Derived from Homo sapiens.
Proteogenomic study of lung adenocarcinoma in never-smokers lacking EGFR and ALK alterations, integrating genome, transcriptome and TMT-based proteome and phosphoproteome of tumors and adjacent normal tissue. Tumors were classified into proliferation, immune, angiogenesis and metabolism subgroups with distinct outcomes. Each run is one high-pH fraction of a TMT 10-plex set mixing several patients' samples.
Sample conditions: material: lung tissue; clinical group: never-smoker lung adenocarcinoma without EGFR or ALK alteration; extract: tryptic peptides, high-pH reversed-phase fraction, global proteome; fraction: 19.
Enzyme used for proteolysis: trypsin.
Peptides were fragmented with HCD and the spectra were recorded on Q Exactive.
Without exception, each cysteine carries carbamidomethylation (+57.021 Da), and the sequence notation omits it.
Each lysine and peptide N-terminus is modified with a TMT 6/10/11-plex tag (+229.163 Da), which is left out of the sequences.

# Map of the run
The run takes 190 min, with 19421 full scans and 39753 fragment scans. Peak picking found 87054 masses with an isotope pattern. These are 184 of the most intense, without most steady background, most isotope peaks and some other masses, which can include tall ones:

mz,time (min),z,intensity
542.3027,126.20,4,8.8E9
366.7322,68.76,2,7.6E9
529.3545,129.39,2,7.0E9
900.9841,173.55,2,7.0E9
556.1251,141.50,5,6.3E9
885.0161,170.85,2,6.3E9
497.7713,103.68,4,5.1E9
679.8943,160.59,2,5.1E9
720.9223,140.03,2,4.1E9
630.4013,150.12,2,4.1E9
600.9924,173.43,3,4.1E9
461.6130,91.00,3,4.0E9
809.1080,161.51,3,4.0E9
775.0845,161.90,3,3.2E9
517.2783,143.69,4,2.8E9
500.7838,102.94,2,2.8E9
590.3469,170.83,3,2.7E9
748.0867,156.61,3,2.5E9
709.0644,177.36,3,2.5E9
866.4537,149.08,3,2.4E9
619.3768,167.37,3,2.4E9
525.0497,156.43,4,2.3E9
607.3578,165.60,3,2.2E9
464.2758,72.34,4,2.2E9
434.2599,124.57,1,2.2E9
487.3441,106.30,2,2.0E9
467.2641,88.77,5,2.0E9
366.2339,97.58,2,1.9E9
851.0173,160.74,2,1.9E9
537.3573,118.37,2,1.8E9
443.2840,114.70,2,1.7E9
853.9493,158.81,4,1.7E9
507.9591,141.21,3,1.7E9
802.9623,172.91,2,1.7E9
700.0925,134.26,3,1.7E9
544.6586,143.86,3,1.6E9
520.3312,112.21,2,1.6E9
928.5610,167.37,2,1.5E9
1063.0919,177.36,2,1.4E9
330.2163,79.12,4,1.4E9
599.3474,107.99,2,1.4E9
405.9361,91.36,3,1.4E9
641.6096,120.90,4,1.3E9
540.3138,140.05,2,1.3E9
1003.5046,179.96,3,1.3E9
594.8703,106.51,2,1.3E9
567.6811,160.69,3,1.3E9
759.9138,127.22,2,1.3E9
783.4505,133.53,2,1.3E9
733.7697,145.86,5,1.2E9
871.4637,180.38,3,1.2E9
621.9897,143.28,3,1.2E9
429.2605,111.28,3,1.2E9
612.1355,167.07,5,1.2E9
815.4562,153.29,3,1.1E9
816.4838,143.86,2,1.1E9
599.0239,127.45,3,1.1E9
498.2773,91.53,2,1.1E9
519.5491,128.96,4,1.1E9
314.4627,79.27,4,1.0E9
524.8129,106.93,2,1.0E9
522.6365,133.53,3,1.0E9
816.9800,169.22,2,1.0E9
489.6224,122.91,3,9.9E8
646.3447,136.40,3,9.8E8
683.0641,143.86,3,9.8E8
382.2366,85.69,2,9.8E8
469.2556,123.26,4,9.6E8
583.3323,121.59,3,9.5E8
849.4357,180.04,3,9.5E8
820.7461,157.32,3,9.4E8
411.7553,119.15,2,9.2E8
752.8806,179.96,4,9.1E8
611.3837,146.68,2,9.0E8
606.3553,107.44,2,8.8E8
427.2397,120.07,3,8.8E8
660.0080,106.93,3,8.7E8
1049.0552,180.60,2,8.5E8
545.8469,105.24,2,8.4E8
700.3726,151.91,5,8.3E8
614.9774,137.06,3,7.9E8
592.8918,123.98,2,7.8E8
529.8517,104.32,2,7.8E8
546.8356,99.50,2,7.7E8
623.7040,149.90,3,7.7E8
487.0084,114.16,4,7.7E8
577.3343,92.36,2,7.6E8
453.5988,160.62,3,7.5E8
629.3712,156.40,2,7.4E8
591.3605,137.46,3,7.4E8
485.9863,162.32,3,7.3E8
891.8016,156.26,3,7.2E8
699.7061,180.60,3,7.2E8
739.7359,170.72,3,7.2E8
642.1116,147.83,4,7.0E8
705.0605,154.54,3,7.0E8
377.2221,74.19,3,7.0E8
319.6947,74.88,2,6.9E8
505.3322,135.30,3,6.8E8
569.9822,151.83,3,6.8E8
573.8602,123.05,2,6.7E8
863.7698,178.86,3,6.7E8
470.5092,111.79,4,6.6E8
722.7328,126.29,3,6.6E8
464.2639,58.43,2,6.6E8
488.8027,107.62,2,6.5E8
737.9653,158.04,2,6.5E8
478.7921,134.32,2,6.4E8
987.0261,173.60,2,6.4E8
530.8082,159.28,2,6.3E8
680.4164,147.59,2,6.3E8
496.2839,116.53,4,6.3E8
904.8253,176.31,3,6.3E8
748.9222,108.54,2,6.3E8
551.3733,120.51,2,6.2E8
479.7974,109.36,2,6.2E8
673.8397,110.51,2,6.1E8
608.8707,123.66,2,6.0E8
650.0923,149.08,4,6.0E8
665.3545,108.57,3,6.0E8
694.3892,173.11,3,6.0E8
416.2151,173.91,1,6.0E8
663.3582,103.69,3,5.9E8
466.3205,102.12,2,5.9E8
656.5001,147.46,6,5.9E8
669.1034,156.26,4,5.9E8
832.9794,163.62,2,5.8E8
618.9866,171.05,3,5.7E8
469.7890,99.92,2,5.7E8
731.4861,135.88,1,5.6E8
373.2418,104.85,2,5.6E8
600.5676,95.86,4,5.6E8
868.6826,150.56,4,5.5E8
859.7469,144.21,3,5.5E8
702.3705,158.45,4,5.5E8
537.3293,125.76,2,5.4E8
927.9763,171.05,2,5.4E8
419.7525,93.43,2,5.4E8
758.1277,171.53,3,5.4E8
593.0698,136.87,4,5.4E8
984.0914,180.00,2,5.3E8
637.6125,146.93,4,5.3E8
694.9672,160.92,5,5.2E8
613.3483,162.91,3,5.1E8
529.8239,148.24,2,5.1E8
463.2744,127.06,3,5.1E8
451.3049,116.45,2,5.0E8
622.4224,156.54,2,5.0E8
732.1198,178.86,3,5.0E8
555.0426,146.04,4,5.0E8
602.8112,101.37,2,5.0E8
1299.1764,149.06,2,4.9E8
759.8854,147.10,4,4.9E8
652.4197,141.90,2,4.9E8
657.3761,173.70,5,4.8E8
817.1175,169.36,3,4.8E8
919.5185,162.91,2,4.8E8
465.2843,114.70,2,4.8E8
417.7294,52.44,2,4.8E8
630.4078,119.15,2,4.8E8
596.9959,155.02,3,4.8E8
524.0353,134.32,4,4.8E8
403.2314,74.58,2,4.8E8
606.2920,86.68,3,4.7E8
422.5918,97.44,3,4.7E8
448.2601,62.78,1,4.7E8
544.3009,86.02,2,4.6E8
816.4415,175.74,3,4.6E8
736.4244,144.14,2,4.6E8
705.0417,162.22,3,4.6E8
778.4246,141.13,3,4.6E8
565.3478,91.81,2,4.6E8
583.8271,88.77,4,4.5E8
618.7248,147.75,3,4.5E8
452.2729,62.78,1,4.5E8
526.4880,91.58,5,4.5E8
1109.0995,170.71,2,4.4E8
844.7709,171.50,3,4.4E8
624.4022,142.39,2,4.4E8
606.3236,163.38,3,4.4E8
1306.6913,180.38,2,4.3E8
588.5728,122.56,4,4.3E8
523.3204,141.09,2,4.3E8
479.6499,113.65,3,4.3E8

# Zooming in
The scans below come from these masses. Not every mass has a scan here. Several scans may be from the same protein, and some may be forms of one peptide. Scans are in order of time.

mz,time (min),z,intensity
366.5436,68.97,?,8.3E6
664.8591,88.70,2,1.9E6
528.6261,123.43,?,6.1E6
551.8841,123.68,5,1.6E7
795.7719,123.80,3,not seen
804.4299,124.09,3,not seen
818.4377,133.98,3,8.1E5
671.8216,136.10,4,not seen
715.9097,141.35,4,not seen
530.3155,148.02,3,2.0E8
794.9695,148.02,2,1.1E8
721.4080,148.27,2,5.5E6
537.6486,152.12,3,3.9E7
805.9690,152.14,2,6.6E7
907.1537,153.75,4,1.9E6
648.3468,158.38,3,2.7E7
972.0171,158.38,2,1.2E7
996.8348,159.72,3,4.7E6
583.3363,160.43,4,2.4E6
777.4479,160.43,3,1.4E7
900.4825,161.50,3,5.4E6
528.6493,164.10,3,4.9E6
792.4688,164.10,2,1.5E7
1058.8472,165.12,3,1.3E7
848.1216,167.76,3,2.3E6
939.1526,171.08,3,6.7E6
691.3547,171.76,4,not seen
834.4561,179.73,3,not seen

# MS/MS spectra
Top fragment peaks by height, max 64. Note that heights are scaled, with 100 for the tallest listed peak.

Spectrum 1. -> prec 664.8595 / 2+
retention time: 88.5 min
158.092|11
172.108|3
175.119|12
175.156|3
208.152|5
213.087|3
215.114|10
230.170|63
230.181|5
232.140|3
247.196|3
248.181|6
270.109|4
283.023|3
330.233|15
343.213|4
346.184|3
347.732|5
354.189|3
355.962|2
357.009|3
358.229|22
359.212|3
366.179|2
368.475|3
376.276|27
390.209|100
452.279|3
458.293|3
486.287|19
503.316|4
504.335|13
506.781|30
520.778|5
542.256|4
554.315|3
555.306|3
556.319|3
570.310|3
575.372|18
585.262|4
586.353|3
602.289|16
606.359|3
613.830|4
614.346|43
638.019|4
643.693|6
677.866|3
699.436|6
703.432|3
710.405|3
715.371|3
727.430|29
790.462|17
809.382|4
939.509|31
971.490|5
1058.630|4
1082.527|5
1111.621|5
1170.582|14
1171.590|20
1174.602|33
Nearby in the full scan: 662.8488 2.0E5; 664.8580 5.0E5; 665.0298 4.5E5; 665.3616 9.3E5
What it could be:
  QQQLPDGTGR (0.99)
Protein: Spectrin beta chain, non-erythrocytic 2 (SPTBN2, O15020)
Peak labels: y4 = 390.209; intact tag = 230.170; b3 = 614.346; b6 = 939.509; b4 = 727.430; b1 = 358.229; b2 = 486.287; y6 = 602.289; a1 = 330.233; y1 = 175.119; y1-NH3 = 158.092; y2-NH3 = 215.114; a4 = 699.436; y9 = 971.490; y6-NH3 = 585.262; internal-PDG = 270.109; a3 = 586.353; a2 = 458.293; b4-NH3 = 710.405; y7 = 715.371; internal-PD = 213.087; y2 = 232.140

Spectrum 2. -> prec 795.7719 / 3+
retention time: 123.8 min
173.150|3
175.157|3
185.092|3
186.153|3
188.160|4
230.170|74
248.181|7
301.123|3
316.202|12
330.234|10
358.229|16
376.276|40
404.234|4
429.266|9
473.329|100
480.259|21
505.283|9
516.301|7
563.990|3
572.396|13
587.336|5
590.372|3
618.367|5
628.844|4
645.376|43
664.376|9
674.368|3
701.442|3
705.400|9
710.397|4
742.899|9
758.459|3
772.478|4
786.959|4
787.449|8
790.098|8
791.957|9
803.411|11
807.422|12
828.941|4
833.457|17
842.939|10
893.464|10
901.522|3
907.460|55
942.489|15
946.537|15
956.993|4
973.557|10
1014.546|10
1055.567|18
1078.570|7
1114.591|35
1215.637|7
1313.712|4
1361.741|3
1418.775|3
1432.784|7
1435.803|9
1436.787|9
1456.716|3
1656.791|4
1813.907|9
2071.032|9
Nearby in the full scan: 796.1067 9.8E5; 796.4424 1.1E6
What it could be:
  QASASERLPSVEEAEVPK (0.99)
Protein: Ladinin-1 (LAD1, O00515)
Peak labels: y2 = 473.329; intact tag = 230.170; b15++ = 907.460; y1 = 376.276; b7++ = 480.259; b8-NH3 = 1055.567; b1 = 358.229; b7-NH3 = 942.489; y3 = 572.396; b13++ = 807.422; b6 = 803.411; b14++ = 842.939; y17++ = 1014.546; a1 = 330.234; b15 = 1813.907; b12++ = 742.899; b2 = 429.266; y12++ = 791.957; prec-NH3+++ = 790.098; b3 = 516.301; b4 = 587.336; b16++ = 956.993; y10 = 1313.712; b10++ = 628.844; y5 = 772.478; y4 = 701.442; y6 = 901.522; internal-PS = 185.092; b5 = 674.368

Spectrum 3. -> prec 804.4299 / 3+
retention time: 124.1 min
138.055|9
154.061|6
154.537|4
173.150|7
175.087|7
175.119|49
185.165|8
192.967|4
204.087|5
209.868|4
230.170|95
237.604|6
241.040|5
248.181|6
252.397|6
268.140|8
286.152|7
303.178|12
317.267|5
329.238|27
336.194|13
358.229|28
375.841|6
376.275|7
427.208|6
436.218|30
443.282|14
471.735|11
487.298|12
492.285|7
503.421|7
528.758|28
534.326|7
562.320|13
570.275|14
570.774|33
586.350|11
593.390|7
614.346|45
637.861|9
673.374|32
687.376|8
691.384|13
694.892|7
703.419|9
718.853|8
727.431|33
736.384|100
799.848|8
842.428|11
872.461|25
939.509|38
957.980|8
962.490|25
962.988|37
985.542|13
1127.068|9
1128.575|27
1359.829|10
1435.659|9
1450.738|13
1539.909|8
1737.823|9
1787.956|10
What it could be:
  QQQLPDGTGRDLNAAEALQR picked at isotope +1 (0.99)
Protein: Spectrin beta chain, non-erythrocytic 2 (SPTBN2, O15020)
Peak labels: y14++ = 736.384; intact tag = 230.170; y1 = 175.119; b3 = 614.346; b6 = 939.509; y18++ = 962.988; b4 = 727.431; b1 = 358.229; y8 = 872.461; b16++ = 962.490; y9 = 985.542; y2 = 303.178; y4 = 487.298; y16++ = 842.428; a3 = 586.350; y6 = 687.376; y2-NH3 = 286.152

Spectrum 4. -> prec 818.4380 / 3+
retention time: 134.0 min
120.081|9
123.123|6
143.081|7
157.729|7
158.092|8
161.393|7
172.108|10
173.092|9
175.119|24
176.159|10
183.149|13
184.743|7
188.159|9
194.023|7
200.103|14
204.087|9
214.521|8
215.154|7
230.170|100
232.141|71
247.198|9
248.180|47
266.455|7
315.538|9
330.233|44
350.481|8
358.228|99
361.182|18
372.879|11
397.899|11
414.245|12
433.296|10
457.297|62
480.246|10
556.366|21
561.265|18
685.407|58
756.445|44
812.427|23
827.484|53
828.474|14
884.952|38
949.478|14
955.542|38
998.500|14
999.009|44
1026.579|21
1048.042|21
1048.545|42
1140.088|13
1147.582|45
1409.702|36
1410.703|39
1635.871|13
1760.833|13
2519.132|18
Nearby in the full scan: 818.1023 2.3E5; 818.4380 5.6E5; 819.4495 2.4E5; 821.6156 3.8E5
What it could be:
  QVVEAAQAPIQERLEAEEGR picked at isotope +1 (0.98)
Protein: Ladinin-1 (LAD1, O00515)
Peak labels: intact tag = 230.170; b1 = 358.228; y2 = 232.141; b2 = 457.297; b4 = 685.407; b6 = 827.484; a1 = 330.233; y18++ isotope = 999.009; b5 = 756.445; y19++ isotope = 1048.545; y12-NH3 isotope = 1410.703; b7 = 955.542; y12-NH3 = 1409.702; y1 = 175.119; prec-NH3+++ = 812.427; b3 = 556.366; y19++ = 1048.042; b8 = 1026.579; y3 = 361.182; y5 = 561.265; y18++ = 998.500; internal-AQ = 200.103; y8++ = 480.246; internal-AQ-CO = 172.108; y1-NH3 = 158.092; internal-AA = 143.081

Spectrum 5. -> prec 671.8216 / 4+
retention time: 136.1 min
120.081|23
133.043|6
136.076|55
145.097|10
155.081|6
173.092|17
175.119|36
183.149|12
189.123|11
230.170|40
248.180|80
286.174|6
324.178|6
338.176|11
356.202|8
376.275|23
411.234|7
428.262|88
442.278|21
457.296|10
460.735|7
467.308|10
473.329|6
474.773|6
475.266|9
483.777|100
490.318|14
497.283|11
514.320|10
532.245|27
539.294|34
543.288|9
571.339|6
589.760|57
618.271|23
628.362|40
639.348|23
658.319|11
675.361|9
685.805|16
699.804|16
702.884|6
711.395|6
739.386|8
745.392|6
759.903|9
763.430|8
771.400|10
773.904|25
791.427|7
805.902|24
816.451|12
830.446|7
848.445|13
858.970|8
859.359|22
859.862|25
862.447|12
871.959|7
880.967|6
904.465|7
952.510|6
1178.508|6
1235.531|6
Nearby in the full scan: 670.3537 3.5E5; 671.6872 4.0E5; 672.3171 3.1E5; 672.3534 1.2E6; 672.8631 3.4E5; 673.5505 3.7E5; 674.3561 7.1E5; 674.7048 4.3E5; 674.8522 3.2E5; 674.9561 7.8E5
What it could be:
  RCELCDDGYFGDPLGRN(deam)GPVR picked at isotope +1 (0.85)
Protein: Laminin subunit gamma-1 (LAMC1, P11047)
Peak labels: y9++ = 483.777; y4 = 428.262; b7++ = 589.760; immonium Y = 136.076; intact tag = 230.170; y1 = 175.119; internal-PLGRN(deam) = 539.294; b6++ = 532.245; b12++ isotope = 859.862; b8++ = 618.271; immonium F = 120.081; b12++ = 859.359; b9++ = 699.804; b3++ = 338.176; b3-NH3 = 658.319; b4-NH3 = 771.400; y5 = 543.288; y9-NH3++ = 475.266; y7-NH3 = 739.386; y4-NH3 = 411.234; b8 = 1235.531; immonium C(cam) = 133.043; b7 = 1178.508; internal-GP = 155.081

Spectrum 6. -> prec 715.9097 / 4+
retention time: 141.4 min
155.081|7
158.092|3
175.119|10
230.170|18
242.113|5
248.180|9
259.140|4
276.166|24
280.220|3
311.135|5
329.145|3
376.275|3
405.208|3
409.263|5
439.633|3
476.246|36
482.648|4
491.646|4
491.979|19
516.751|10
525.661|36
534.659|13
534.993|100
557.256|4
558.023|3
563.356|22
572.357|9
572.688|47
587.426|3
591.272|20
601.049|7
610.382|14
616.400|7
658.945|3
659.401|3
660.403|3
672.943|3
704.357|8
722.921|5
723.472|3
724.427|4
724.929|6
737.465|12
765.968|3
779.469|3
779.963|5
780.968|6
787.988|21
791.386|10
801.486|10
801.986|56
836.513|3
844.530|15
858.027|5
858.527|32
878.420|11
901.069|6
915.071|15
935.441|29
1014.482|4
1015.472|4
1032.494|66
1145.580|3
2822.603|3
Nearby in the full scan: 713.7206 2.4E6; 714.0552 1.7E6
What it could be:
  KTEGKIEELLPGSSIDAETR (0.99)
Protein: Serpin B9 (SERPINB9, P50453)
Peak labels: b8+++ = 534.993; y10 = 1032.494; b8++ = 801.986; b9+++ = 572.688; y4 = 476.246; b9++ = 858.527; y9 = 935.441; y2 = 276.166; y5 = 591.272; b7+++ = 491.979; intact tag = 230.170; b10++ = 915.071; b10+++ = 610.382; b7++ = 737.465; y8 = 878.420; y1 = 175.119; y7 = 791.386; y10++ = 516.751; y6 = 704.357; internal-PG = 155.081; b5++ = 616.400; b3++ = 409.263; internal-PGS = 242.113; y2-NH3 = 259.140; y10-NH3 = 1015.472; internal-PGSSID = 557.256; y10-H2O = 1014.482; y11 = 1145.580; b6++ = 672.943; y3 = 405.208; internal-PGSS = 329.145; y1-NH3 = 158.092; b1 = 587.426

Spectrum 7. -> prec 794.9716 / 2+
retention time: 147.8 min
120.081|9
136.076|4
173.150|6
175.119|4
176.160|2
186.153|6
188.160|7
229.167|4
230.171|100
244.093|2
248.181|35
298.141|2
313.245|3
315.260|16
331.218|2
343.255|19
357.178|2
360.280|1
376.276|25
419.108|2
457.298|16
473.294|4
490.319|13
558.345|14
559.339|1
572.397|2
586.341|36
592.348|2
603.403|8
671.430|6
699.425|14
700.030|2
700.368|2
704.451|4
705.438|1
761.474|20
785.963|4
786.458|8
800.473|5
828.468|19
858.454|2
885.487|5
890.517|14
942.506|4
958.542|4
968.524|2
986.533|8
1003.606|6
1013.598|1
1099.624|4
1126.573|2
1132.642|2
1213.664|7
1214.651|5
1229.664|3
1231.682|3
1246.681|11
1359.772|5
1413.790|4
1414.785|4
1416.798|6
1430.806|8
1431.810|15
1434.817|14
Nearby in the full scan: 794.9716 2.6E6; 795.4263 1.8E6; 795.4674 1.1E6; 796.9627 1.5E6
What it could be:
  LNEIEGTLNK (0.99)
Protein: Laminin subunit gamma-1 (LAMC1, P11047)
Peak labels: intact tag = 230.171; b3 = 586.341; y1 = 376.276; y5 = 761.474; b5 = 828.468; b1 = 343.255; b2 = 457.298; a1 = 315.260; a3 = 558.345; b4 = 699.425; y6 = 890.517; y2 = 490.319; y9 = 1246.681; y3 = 603.403; prec-NH3++ = 786.458; b7 = 986.533; b9 = 1213.664; y7 = 1003.606; a4 = 671.430; b6 = 885.487; a5 = 800.473; a7 = 958.542; y4 = 704.451; b8 = 1099.624; prec-H2O++ = 785.963; y2-NH3 = 473.294; y9-NH3 = 1229.664; internal-NE = 244.093; b7-H2O = 968.524; y8 = 1132.642; internal-NEI = 357.178

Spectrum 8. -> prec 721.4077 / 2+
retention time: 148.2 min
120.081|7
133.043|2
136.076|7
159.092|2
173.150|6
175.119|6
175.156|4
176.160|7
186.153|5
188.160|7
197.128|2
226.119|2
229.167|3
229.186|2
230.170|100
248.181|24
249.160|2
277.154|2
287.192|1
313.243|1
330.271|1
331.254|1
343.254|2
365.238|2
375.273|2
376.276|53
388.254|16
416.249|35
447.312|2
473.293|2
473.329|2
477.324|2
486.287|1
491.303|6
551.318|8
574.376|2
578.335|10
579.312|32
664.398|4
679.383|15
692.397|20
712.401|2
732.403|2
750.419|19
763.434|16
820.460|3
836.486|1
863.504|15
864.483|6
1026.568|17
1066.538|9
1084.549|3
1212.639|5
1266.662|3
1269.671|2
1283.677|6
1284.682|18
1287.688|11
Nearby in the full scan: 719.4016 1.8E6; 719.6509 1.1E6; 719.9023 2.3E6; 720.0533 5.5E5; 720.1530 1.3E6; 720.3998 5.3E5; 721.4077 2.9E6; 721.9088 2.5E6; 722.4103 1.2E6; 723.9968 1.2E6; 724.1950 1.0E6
What it could be:
  WYLATSDK (0.99)
Protein: AP-1 complex subunit sigma-1A (AP1S1, P61966)
Peak labels: intact tag = 230.170; y1 = 376.276; b1 = 416.249; b2 = 579.312; b3 = 692.397; y5 = 750.419; y7 = 1026.568; a1 = 388.254; b4 = 763.434; y4 = 679.383; y6 = 863.504; y3 = 578.335; b7 = 1066.538; a2 = 551.318; immonium Y = 136.076; b5 = 864.483; y2 = 491.303; a3 = 664.398; internal-YL = 277.154; y5-H2O = 732.403; immonium W = 159.092; internal-YL-CO = 249.160; y2-H2O = 473.293; prec-H2O++ = 712.401; a5 = 836.486

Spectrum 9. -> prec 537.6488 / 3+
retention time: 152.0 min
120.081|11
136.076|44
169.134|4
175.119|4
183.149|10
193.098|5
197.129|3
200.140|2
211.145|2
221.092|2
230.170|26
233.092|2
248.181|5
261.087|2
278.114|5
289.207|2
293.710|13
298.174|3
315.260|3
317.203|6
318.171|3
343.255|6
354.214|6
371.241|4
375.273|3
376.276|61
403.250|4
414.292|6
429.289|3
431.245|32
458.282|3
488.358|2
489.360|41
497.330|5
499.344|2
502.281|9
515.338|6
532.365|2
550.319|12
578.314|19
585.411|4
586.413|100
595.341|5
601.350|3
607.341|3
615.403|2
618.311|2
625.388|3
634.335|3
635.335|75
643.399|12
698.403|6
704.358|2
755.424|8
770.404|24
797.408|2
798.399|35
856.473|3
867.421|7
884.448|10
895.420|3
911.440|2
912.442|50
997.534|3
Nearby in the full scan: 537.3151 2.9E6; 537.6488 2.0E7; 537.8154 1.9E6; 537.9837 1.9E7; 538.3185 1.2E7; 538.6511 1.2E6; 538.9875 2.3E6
What it could be:
  SNFGYNIPLK (0.99)
Protein: Proteasome subunit alpha type-3 (PSMA3, P25788)
Peak labels: y3 = 586.413; b4 = 635.335; y1 = 376.276; b6 = 912.442; immonium Y = 136.076; y2 = 489.360; b5 = 798.399; b2 = 431.245; intact tag = 230.170; a5 = 770.404; b3 = 578.314; y3++ = 293.710; a3 = 550.319; immonium F = 120.081; a6 = 884.448; internal-IP-CO = 183.149; b1 = 317.203; internal-GY-CO = 193.098; internal-YN = 278.114; a2 = 403.250; b6-NH3 = 895.420; a4 = 607.341; a1 = 289.207; internal-IP = 211.145; internal-GY = 221.092; b4-NH3 = 618.311

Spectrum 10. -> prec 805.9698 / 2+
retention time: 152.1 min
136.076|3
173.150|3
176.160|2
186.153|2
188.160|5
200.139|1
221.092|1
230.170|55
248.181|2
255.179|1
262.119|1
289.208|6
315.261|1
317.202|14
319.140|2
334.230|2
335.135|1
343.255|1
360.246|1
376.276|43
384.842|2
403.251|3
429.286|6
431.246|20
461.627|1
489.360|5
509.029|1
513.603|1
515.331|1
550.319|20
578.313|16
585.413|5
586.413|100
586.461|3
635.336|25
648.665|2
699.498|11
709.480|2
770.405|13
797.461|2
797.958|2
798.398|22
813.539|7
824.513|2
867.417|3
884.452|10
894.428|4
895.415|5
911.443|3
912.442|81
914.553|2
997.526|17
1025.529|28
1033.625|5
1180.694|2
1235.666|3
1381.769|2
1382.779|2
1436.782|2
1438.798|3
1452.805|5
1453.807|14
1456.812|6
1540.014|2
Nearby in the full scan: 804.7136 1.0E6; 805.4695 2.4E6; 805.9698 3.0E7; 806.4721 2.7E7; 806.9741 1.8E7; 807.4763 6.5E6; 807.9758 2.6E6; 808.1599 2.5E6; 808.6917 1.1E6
Same neutral mass as scan 9, in a different charge state and at about the same time. The peaks in common include scan 9's b2, b3, b4, b5, b6, y1, y2 and y3.
What it could be:
  SNFGYNIPLK (0.99)
Protein: Proteasome subunit alpha type-3 (PSMA3, P25788)
Peak labels: y3 = 586.413; b6 = 912.442; intact tag = 230.170; y1 = 376.276; b7 = 1025.529; b4 = 635.336; b5 = 798.398; a3 = 550.319; b2 = 431.246; a7 = 997.526; b3 = 578.313; b1 = 317.202; a5 = 770.405; y4 = 699.498; a6 = 884.452; y5 = 813.539; a1 = 289.208; y7 = 1033.625; y2 = 489.360; b6-NH3 = 895.415; b6-H2O = 894.428; immonium Y = 136.076; a2 = 403.251; b9 = 1235.666; prec-NH3++ isotope = 797.958; internal-NFG = 319.140; prec-NH3++ = 797.461; y8 = 1180.694; internal-NF = 262.119; internal-GY = 221.092; internal-GYN = 335.135

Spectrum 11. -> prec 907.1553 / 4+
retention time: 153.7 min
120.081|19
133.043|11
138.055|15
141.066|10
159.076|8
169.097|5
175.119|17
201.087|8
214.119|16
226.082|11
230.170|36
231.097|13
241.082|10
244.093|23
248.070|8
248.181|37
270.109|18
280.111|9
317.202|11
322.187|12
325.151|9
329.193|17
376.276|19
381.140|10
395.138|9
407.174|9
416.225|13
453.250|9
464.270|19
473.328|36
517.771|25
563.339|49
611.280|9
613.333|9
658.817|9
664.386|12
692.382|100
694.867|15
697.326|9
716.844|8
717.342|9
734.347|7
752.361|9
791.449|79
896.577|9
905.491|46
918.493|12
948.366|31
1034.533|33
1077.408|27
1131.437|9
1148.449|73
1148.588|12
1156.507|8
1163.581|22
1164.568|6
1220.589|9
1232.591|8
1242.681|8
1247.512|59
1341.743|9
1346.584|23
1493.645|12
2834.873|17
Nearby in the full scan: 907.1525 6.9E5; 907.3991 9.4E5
What it could be:
  SFVEVNEEGTEAAAASSCFVVAECCM(ox)ESGPR (0.90)
Protein: Serpin B9 (SERPINB9, P50453)
Peak labels: b4 = 692.382; b5 = 791.449; y10-CH4SO = 1148.449; y11-CH4SO = 1247.512; b3 = 563.339; b6 = 905.491; intact tag = 230.170; b7 = 1034.533; y8-CH4SO = 948.366; y9-CH4SO = 1077.408; y12-CH4SO = 1346.584; b8 = 1163.581; immonium F = 120.081; b2 = 464.270; y1 = 175.119; y3 = 329.193; internal-AAA = 214.119; y4 = 416.225; y13-CH4SO = 1493.645; a4 = 664.386; immonium C(cam) = 133.043; b1 = 317.202; internal-CFV = 407.174; internal-SCF = 395.138; b9 = 1220.589

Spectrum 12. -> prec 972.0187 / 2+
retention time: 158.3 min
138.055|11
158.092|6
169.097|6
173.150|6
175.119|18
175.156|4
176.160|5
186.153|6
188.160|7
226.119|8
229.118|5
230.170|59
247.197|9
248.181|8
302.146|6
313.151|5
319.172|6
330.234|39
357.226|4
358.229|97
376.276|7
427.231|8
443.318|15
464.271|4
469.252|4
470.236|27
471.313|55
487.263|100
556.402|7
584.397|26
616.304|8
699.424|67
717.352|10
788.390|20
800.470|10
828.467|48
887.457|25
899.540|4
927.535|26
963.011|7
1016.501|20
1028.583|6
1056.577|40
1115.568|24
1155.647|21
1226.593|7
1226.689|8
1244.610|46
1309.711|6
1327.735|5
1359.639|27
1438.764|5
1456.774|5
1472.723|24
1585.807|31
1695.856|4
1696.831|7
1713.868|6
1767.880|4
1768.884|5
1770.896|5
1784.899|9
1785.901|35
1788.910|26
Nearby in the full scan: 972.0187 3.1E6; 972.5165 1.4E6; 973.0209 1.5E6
What it could be:
  QLLDEVEVATEPAGSR (0.99)
Protein: Immunoglobulin-binding protein 1 (IGBP1, P78318)
Peak labels: y5 = 487.263; b1 = 358.229; b4 = 699.424; intact tag = 230.170; b2 = 471.313; b5 = 828.467; y12 = 1244.610; b7 = 1056.577; a1 = 330.234; y15 = 1585.807; y5-NH3 = 470.236; y13 = 1359.639; b6 = 927.535; b3 = 584.397; y9 = 887.457; y14 = 1472.723; y11 = 1115.568; b8 = 1155.647; y10 = 1016.501; y8 = 788.390; y1 = 175.119; a2 = 443.318; a5 = 800.470; y7 = 717.352; y6 = 616.304; b9 = 1226.689; internal-PAG = 226.119; prec-H2O++ = 963.011; a3 = 556.402; y12-H2O = 1226.593; y3 = 319.172; b10-H2O = 1309.711; y3-NH3 = 302.146; y1-NH3 = 158.092; internal-PA = 169.097; a7 = 1028.583; internal-LD = 229.118; b11 = 1456.774; internal-PAGS = 313.151; b11-H2O = 1438.764; b10 = 1327.735; a6 = 899.540; y5-H2O = 469.252

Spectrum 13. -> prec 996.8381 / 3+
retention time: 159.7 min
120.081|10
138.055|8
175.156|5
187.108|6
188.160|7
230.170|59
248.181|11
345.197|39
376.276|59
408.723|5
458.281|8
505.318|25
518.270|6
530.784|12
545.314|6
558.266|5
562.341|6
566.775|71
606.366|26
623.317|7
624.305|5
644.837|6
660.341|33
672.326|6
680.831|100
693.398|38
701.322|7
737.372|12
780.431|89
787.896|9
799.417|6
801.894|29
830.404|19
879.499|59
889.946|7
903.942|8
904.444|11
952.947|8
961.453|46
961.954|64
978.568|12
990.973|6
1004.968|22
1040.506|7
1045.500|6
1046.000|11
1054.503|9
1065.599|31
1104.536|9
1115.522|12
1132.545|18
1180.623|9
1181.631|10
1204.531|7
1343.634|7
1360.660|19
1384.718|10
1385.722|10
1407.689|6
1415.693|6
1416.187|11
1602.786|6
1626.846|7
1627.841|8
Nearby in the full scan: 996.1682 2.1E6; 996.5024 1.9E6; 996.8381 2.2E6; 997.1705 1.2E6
What it could be:
  DLSDRSNDIDLEGFDSVVSSTEK picked at isotope +2 (0.99)
Protein: SH3 domain-containing kinase-binding protein 1 (SH3KBP1, Q96B97)
Peak labels: b10++ = 680.831; y5 = 780.431; b8++ = 566.775; b15++ isotope = 961.954; y1 = 376.276; y6 = 879.499; intact tag = 230.170; b15++ = 961.453; b1 = 345.197; y4 = 693.398; b4 = 660.341; y8 = 1065.599; b12++ = 801.894; y3 = 606.366; y2 = 505.318; b16++ = 1004.968; b13++ = 830.404; b10 = 1360.660; b8 = 1132.545; b11++ = 737.372; y7 = 978.568; b8-NH3 = 1115.522; b14++ isotope = 904.444; b17-NH3++ = 1046.000; immonium F = 120.081; y9 isotope = 1181.631; y11 isotope = 1385.722; y11 = 1384.718; b17++ = 1054.503; y9 = 1180.623; y13 isotope = 1627.841; b14++ = 903.942; b2 = 458.281; b15-NH3++ = 952.947; b10-NH3 = 1343.634; b9++ = 623.317; y13 = 1626.846; b3 = 545.314; b12 = 1602.786; internal-SV = 187.108; b5-NH3 = 799.417; b17-H2O++ = 1045.500; b5++ = 408.723; b8-NH3++ = 558.266

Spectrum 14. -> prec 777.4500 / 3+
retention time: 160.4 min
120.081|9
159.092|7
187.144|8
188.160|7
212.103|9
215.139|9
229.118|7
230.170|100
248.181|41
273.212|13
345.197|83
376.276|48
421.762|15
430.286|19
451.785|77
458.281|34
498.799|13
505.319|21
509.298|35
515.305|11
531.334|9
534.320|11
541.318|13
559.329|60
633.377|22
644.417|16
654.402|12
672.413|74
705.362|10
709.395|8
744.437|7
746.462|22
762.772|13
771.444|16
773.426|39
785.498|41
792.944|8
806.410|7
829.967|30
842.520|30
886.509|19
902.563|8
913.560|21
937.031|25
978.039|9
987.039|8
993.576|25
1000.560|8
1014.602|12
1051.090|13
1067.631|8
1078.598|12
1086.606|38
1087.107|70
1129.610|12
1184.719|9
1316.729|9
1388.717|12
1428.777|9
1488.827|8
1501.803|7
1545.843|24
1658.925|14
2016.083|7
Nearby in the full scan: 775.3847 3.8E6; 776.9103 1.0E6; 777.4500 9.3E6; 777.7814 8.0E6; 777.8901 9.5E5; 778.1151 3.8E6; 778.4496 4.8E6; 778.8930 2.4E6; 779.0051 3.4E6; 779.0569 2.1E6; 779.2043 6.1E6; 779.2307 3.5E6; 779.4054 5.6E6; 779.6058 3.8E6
What it could be:
  DLTLLGATAVEDRLQEK (0.99)
Protein: Phospholipid-transporting ATPase IH (ATP11A, P98196)
Peak labels: intact tag = 230.170; b1 = 345.197; y5++ = 451.785; b4 = 672.413; b3 = 559.329; y1 = 376.276; b5 = 785.498; y12++ = 773.426; y6++ = 509.298; b2 = 458.281; b6 = 842.520; y13++ = 829.967; y15++ = 937.031; y16++ = 993.576; y12 = 1545.843; y3 = 633.377; y4 = 746.462; y2 = 505.319; b7 = 913.560; a2 = 430.286; y14++ = 886.509; a4 = 644.417; prec-H2O+++ = 771.444; y13 = 1658.925; b3-H2O = 541.318; b8 = 1014.602; b4-H2O = 654.402; y7-NH3 = 1129.610; b10 = 1184.719; b12 = 1428.777; b16++ = 978.039; a3 = 531.334; y9 = 1316.729; internal-LT = 215.139; y5 = 902.563; b13++ = 792.944; y10++ = 709.395; y11 = 1488.827; y6-NH3 = 1000.560; internal-LT-CO = 187.144; b9-H2O = 1067.631; internal-VE = 229.118

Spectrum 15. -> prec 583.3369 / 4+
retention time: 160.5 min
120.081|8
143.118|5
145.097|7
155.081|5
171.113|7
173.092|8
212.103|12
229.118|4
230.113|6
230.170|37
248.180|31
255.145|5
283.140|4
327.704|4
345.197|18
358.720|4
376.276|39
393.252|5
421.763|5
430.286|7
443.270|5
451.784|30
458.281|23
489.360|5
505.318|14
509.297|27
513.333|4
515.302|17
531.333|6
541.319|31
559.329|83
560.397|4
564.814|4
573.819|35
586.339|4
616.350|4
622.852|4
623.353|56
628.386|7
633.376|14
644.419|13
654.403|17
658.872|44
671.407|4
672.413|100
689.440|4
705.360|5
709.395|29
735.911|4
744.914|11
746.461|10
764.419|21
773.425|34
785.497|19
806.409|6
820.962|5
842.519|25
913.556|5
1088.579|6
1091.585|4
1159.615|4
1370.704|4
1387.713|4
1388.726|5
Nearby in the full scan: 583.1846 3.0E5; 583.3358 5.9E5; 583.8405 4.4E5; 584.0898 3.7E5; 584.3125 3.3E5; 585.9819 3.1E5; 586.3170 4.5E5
The same neutral mass as scan 14, at another charge and at about the same time. Shared peaks include that scan's y1, y2, y3, y4, y5++, y6++, y10++ and y12++.
What it could be:
  DLTLLGATAVEDRLQEK (0.99)
Protein: Phospholipid-transporting ATPase IH (ATP11A, P98196)
Peak labels: b4 = 672.413; b3 = 559.329; y8++ = 623.353; y9++ = 658.872; y1 = 376.276; intact tag = 230.170; y7++ = 573.819; y12++ = 773.425; b3-H2O = 541.319; y5++ = 451.784; y10++ = 709.395; y6++ = 509.297; b6 = 842.519; b2 = 458.281; y12-H2O++ = 764.419; b5 = 785.497; b1 = 345.197; b4-H2O = 654.403; y3 = 633.376; y2 = 505.318; a4 = 644.419; internal-GAT-H2O = 212.103; y11++ = 744.914; y4 = 746.461; internal-AT = 173.092; internal-LG = 171.113; a2 = 430.286; internal-AT-CO = 145.097; a3 = 531.333; internal-GAT = 230.113; internal-LG-CO = 143.118; internal-AT-H2O = 155.081; y5-NH3++ = 443.270; y13-H2O++ = 820.962; b7 = 913.556; y11-H2O++ = 735.911; internal-VE = 229.118; y7-H2O++ = 564.814; y3-NH3 = 616.350

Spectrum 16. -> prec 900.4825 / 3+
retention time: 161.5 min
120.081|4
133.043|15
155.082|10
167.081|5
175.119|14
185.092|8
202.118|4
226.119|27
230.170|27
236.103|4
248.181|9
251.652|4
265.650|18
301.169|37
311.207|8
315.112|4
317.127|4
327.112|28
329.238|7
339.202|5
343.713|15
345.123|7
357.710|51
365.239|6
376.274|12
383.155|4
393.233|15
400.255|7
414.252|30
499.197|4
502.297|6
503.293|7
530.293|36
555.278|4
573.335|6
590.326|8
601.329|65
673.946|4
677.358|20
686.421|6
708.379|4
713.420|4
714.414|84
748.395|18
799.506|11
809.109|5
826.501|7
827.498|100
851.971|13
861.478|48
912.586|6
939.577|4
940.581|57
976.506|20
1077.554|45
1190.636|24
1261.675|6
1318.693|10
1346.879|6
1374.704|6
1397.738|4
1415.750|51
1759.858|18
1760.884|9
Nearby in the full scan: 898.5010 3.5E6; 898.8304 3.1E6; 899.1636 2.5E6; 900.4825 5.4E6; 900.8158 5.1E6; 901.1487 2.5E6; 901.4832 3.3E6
What it could be:
  YHALLIPSCPGALTDLASSGSLAR (0.99)
Protein: Glutamine amidotransferase-like class 1 domain-containing protein 1 (GATD1, Q8NB37)
Peak labels: b5 = 827.498; b4 = 714.414; b3 = 601.329; b6 = 940.581; y15 = 1415.750; b4++ = 357.710; y9 = 861.478; y11 = 1077.554; b3++ = 301.169; b2 = 530.293; b5++ = 414.252; internal-PSC-H2O = 327.112; internal-PGA = 226.119; intact tag = 230.170; y12 = 1190.636; y7 = 677.358; y10 = 976.506; y18 = 1759.858; y8 = 748.395; b2++ = 265.650; b1 = 393.233; immonium C(cam) = 133.043; y1 = 175.119; a5 = 799.506; internal-PG = 155.082; y14 = 1318.693; internal-PS = 185.092; y6 = 590.326; internal-PSC = 345.123; y5 = 503.293; a6 = 912.586; y13 = 1261.675; a3 = 573.335; a4 = 686.421; a2 = 502.297; a1 = 365.239; internal-PGAL = 339.202; internal-PS-H2O = 167.081; internal-PGALTD = 555.278; y15++ = 708.379; internal-CPG = 315.112; internal-PSCPG = 499.197; y15-H2O = 1397.738

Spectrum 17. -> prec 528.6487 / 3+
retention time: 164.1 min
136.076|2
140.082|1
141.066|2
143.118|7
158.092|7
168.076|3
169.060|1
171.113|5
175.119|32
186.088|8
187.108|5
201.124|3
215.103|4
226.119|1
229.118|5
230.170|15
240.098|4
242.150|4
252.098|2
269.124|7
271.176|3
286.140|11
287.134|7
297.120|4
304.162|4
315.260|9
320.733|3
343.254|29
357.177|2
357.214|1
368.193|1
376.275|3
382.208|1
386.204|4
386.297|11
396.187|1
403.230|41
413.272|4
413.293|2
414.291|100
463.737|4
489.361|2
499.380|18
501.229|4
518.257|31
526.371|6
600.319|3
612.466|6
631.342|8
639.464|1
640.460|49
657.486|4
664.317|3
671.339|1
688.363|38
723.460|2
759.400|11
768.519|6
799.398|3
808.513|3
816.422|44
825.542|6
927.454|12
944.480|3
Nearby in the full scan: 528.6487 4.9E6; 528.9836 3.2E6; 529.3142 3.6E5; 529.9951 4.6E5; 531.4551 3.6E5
What it could be:
  LALLQGAGLDVER (0.99)
Protein: F-BAR and double SH3 domains protein 1 (FCHSD1, Q86WN1)
Peak labels: b2 = 414.291; b4 = 640.460; y8 = 816.422; y3 = 403.230; y6 = 688.363; y1 = 175.119; y4 = 518.257; b1 = 343.254; a3 = 499.380; intact tag = 230.170; y9-NH3 = 927.454; a2 = 386.297; y7 = 759.400; internal-GLD = 286.140; a1 = 315.260; y5 = 631.342; internal-QG = 186.088; y2-NH3 = 287.134; y1-NH3 = 158.092; internal-GL-CO = 143.118; a4 = 612.466; b5 = 768.519; b6 = 825.542; internal-DV-CO = 187.108; internal-GL = 171.113; internal-LD = 229.118; y2 = 304.162; y4-NH3 = 501.229; y9-H2O++ = 463.737; y3-NH3 = 386.204; internal-LQ = 242.150; internal-DV = 215.103; y8-NH3 = 799.398; b6-NH3 = 808.513; y9 = 944.480; internal-LD-CO = 201.124; internal-AGLD = 357.177; y6-NH3 = 671.339

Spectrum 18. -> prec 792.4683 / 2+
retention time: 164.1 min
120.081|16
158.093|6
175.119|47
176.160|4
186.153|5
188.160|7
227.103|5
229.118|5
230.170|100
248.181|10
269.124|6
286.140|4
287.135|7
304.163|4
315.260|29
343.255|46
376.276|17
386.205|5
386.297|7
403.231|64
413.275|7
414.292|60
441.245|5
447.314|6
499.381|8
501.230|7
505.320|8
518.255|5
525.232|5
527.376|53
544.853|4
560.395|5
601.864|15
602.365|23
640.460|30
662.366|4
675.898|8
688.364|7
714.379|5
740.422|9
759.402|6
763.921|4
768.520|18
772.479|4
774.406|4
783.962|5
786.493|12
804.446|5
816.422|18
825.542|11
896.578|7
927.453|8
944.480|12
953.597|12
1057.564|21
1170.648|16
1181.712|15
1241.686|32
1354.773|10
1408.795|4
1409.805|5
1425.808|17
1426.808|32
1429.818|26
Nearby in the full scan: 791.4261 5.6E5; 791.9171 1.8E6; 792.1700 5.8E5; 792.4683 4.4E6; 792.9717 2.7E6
The same neutral mass as scan 17, in a different charge state and at about the same time. Recurring here: scan 17's y1, y2, y3, y4, y6, y7, y8 and y9.
What it could be:
  LALLQGAGLDVER (0.99)
Protein: F-BAR and double SH3 domains protein 1 (FCHSD1, Q86WN1)
Peak labels: intact tag = 230.170; y3 = 403.231; b2 = 414.292; b3 = 527.376; y1 = 175.119; b1 = 343.255; y12 = 1241.686; b4 = 640.460; a1 = 315.260; y10 = 1057.564; y8 = 816.422; b5 = 768.520; y11 = 1170.648; b10 = 1181.712; b8 = 953.597; y9 = 944.480; b6 = 825.542; y9-NH3 = 927.453; a3 = 499.381; y2-NH3 = 287.135; y4-NH3 = 501.230; a2 = 386.297; y6 = 688.364; b7 = 896.578; y1-NH3 = 158.093; y7 = 759.402; internal-LD = 229.118; y4 = 518.255; prec-NH3++ = 783.962; y3-NH3 = 386.205; y2 = 304.163; internal-GLD = 286.140

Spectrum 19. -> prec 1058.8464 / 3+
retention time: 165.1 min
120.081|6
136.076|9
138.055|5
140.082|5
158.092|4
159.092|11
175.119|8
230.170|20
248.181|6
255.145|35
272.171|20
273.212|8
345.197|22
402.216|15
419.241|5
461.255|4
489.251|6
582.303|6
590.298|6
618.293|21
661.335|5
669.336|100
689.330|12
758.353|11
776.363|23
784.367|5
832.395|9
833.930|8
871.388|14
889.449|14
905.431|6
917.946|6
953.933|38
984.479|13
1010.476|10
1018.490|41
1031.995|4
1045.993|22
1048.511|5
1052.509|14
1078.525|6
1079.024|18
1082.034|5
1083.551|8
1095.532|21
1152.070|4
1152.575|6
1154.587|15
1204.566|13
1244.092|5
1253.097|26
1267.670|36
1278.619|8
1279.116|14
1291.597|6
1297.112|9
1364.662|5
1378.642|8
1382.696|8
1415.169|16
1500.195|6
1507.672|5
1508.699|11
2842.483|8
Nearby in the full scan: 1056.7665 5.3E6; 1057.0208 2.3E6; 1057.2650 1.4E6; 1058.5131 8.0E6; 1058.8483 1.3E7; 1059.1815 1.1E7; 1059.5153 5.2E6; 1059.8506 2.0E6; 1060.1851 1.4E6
What it could be:
  DGSEASLEWSSERQDIAVISDSYFPR picked at isotope +1 (0.99)
Protein: Laminin subunit gamma-1 (LAMC1, P11047)
Peak labels: y5 = 669.336; b8 = 1018.490; b15++ = 953.933; y11 = 1267.670; y2-NH3 = 255.145; b21++ = 1253.097; b6 = 776.363; b17++ = 1045.993; b1 = 345.197; b4 = 618.293; b18++ = 1095.532; y2 = 272.171; intact tag = 230.170; y18++ isotope = 1079.024; y25++ = 1415.169; y10 = 1154.587; b2 = 402.216; y22++ isotope = 1279.116; y7 = 871.388; prec-H2O+++ = 1052.509; b7 = 889.449; b9 = 1204.566; y8 = 984.479; b5 = 689.330; immonium W = 159.092; b6-H2O = 758.353; b16++ = 1010.476; immonium Y = 136.076; b13++ = 832.395; y14++ = 833.930; y9 = 1083.551; y12 = 1382.696; y1 = 175.119; b11 = 1378.642; y22++ = 1278.619; immonium F = 120.081; a4 = 590.298; b19++ isotope = 1152.575; b3 = 489.251; b25++ = 1500.195; y18++ = 1078.525; b10 = 1291.597; y4 = 582.303; y3 = 419.241; b12 = 1507.672; y6 = 784.367; b21-H2O++ = 1244.092; a5 = 661.335; y1-NH3 = 158.092; b19++ = 1152.070; a3 = 461.255

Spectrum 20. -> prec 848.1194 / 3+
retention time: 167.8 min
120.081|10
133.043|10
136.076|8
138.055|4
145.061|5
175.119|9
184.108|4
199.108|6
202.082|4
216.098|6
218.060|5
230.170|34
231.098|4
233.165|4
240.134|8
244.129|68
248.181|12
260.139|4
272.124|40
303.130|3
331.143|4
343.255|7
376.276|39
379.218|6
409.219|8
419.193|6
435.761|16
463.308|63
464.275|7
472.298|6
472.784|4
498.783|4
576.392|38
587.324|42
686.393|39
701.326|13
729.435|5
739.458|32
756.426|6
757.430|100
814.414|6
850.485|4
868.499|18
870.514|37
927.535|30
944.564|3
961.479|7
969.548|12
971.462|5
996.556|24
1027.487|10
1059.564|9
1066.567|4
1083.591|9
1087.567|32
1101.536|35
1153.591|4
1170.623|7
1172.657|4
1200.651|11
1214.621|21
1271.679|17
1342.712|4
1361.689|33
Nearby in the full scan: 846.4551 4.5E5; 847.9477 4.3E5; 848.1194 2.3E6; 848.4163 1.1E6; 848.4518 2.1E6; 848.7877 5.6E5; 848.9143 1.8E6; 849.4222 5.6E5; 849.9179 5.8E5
What it could be:
  LEDVALGCLATSNTEYLSK (0.99)
Protein: PDZ domain-containing protein 8 (PDZD8, Q8NEN9)
Peak labels: b5 = 757.430; y2 = 463.308; b3 = 587.324; b4 = 686.393; y1 = 376.276; y3 = 576.392; b6 = 870.514; intact tag = 230.170; b8 = 1087.567; y4 = 739.458; b7 = 927.535; y5 = 868.499; b10 = 1271.679; y6 = 969.548; b9 = 1200.651; immonium C(cam) = 133.043; y7 = 1083.591; immonium Y = 136.076; y8 = 1170.623; b1 = 343.255; b2 = 472.298; internal-NT = 216.098; internal-GC = 218.060; a5 = 729.435; internal-LGC = 331.143; y8-NH3 = 1153.591; y5-H2O = 850.485; a9 = 1172.657; y10 = 1342.712; y7-NH3 = 1066.567; internal-TE = 231.098; internal-SN = 202.082; internal-TSN = 303.130

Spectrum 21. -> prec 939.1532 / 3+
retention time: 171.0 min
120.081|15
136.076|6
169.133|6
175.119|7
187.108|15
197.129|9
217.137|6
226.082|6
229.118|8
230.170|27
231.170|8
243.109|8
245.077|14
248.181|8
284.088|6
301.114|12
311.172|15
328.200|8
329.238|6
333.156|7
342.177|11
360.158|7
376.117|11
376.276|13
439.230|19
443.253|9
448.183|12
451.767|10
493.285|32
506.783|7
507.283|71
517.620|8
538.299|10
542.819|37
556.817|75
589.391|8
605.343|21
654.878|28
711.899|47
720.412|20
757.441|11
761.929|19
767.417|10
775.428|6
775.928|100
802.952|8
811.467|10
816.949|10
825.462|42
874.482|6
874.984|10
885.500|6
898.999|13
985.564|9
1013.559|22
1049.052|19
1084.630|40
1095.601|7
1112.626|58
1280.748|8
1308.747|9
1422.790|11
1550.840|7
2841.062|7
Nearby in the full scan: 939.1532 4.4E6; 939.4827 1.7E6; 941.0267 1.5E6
What it could be:
  ERLEQQVPVNQVFGQDEMIDVI (0.99)
Protein: Large ribosomal subunit protein uL3 (RPL3, P39023)
Peak labels: b11++ = 775.928; b7++ = 556.817; b6++ = 507.283; b7 = 1112.626; b10++ = 711.899; b12++ = 825.462; a7 = 1084.630; b9++ = 654.878; intact tag = 230.170; b6 = 1013.559; b8++ = 605.343; internal-PVNQ = 439.230; b16++ = 1049.052; internal-PVN = 311.172; immonium F = 120.081; internal-DE = 245.077; b13++ = 898.999; internal-FGQD = 448.183; internal-GQD = 301.114; internal-DEM = 376.117; b10 = 1422.790; internal-VNQ = 342.177; b4 = 757.441; b12-NH3++ = 816.949; b11-NH3++ = 767.417; internal-PVNQV = 538.299; a6 = 985.564; b5++ = 443.253; b9 = 1308.747; internal-VP = 197.129; a9 = 1280.748; internal-ID = 229.118; internal-NQ = 243.109; y2 = 231.170; b7-NH3 = 1095.601; internal-FGQ = 333.156; internal-MID = 360.158; b11 = 1550.840; b5 = 885.500; internal-VP-CO = 169.133

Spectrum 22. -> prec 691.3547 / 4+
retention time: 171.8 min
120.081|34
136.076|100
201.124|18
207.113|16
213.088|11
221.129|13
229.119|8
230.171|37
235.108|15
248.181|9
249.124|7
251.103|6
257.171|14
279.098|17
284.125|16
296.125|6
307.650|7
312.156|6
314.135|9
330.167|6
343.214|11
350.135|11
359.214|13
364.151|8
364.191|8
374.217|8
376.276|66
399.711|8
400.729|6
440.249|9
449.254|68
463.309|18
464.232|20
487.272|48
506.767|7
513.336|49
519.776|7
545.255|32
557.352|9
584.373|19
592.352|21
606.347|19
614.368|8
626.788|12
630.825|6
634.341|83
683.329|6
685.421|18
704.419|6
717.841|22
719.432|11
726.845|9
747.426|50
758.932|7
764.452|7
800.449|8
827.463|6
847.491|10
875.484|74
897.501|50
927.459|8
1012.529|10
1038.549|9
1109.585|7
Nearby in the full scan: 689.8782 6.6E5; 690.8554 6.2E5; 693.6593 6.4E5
What it could be:
  EQFLQYVHDITFDPDTAHK (0.90)
Protein: Tripartite motif-containing protein 16-like protein (TRIM16L, Q309B1)
Peak labels: immonium Y = 136.076; b3 = 634.341; b5 = 875.484; y6++ = 449.254; y1 = 376.276; y6 = 897.501; b4 = 747.426; y2 = 513.336; b2 = 487.272; intact tag = 230.171; immonium F = 120.081; a3 = 606.347; y3 = 584.373; internal-DI-CO = 201.124; y4 = 685.421; y2++ = 257.171; b1 = 359.214; internal-TF-CO = 221.129; a4 = 719.432; internal-DP = 213.088; y4++ = 343.214; y7 = 1012.529; a5 = 847.491; b6 = 1038.549; y6-H2O++ = 440.249; internal-PDT = 314.135; internal-TFD = 364.151; internal-DI = 229.119; y5 = 800.449; y7++ = 506.767; internal-TF = 249.124; internal-DIT = 330.167; internal-DIT-H2O = 312.156; internal-PDT-H2O = 296.125; y5++ = 400.729; y9++ = 630.825

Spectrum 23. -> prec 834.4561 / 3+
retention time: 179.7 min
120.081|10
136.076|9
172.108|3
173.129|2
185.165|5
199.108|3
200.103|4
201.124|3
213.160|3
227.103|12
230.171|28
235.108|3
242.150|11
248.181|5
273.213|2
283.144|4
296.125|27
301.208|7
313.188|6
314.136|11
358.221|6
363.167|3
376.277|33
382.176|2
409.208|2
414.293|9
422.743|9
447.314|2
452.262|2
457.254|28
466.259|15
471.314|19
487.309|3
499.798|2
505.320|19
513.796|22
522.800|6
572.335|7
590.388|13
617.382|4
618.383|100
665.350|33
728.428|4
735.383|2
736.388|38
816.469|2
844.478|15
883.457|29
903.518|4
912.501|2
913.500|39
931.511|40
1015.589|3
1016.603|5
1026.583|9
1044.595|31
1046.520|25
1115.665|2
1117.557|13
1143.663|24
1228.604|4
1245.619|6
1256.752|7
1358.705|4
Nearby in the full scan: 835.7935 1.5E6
What it could be:
  ALGFPESLVIQAYFACEK (0.99)
Protein: UV excision repair protein RAD23 homolog A (RAD23A, P54725)
Peak labels: b4 = 618.383; b7 = 931.511; b7-H2O = 913.500; y4 = 736.388; y3 = 665.350; y1 = 376.277; b8 = 1044.595; y5 = 883.457; intact tag = 230.171; internal-PES-H2O = 296.125; y6 = 1046.520; b9 = 1143.663; b3 = 471.314; y2 = 505.320; b6 = 844.478; a4 = 590.388; y7 = 1117.557; internal-PE = 227.103; internal-PES = 314.136; internal-IQ = 242.150; immonium F = 120.081; b8-H2O = 1026.583; immonium Y = 136.076; b2 = 414.293; b10 = 1256.752; b1 = 301.208; y8 = 1245.619; internal-IQA = 313.188; internal-LV-CO = 185.165; a8 = 1016.603; internal-QA = 200.103; a7 = 903.518; y9 = 1358.705; internal-AY = 235.108; internal-LV = 213.160; y2-H2O = 487.309; internal-QAY = 363.167; internal-SL = 201.124; internal-QA-CO = 172.108; internal-PE-CO = 199.108; a1 = 273.213; internal-AYF = 382.176; a9 = 1115.665; internal-SL-CO = 173.129

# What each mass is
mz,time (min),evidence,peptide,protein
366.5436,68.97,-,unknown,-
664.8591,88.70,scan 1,QQQLPDGTGR,SPTBN2
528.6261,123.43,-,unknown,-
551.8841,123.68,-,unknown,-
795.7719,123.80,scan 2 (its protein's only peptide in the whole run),QASASERLPSVEEAEVPK,LAD1 (rests on one peptide)
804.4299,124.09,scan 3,QQQLPDGTGRDLNAAEALQR picked at isotope +1,SPTBN2
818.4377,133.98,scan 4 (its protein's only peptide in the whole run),QVVEAAQAPIQERLEAEEGR picked at isotope +1,LAD1 (rests on one peptide)
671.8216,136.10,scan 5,RCELCDDGYFGDPLGRN(deam)GPVR picked at isotope +1,LAMC1
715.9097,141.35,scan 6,KTEGKIEELLPGSSIDAETR,SERPINB9
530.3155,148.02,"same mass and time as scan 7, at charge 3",LNEIEGTLNK,LAMC1
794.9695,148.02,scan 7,LNEIEGTLNK,LAMC1
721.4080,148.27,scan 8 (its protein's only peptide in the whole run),WYLATSDK,AP1S1 (rests on one peptide)
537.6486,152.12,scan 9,SNFGYNIPLK,PSMA3
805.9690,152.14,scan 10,SNFGYNIPLK,PSMA3
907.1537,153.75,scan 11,SFVEVNEEGTEAAAASSCFVVAECCM(ox)ESGPR,SERPINB9
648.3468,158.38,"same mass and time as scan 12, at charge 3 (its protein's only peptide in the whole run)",QLLDEVEVATEPAGSR,IGBP1 (rests on one peptide)
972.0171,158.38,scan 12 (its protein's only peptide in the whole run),QLLDEVEVATEPAGSR,IGBP1 (rests on one peptide)
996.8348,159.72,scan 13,DLSDRSNDIDLEGFDSVVSSTEK picked at isotope +2,SH3KBP1
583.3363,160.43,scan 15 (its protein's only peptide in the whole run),DLTLLGATAVEDRLQEK,ATP11A (rests on one peptide)
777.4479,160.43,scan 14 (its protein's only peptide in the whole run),DLTLLGATAVEDRLQEK,ATP11A (rests on one peptide)
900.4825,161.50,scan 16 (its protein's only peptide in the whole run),YHALLIPSCPGALTDLASSGSLAR,GATD1 (rests on one peptide)
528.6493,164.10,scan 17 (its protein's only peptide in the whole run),LALLQGAGLDVER,FCHSD1 (rests on one peptide)
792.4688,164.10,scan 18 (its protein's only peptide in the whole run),LALLQGAGLDVER,FCHSD1 (rests on one peptide)
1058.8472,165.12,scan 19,DGSEASLEWSSERQDIAVISDSYFPR picked at isotope +1,LAMC1
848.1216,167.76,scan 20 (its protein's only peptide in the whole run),LEDVALGCLATSNTEYLSK,PDZD8 (rests on one peptide)
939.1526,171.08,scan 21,ERLEQQVPVNQVFGQDEMIDVI,RPL3
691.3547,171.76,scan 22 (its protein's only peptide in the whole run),EQFLQYVHDITFDPDTAHK,TRIM16L (rests on one peptide)
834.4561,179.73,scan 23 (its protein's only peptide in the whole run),ALGFPESLVIQAYFACEK,RAD23A (rests on one peptide)

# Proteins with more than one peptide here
- Scans 1 and 3: 2 peptides of Spectrin beta chain, non-erythrocytic 2 (SPTBN2, O15020). These scans cover residues 1821-1840 of its 2390 residues.
- Scans 2 and 4: 2 peptides of Ladinin-1 (LAD1, O00515). These scans cover residues 55-72 and 100-119 of its 517 residues.
- Scans 5, 7 and 19: 3 peptides of Laminin subunit gamma-1 (LAMC1, P11047). These scans cover residues 532-557, 803-823 and 1535-1544 of its 1609 residues.
- Scans 6 and 11: 2 peptides of Serpin B9 (SERPINB9, P50453). These scans cover residues 139-158 and 318-348 of its 376 residues.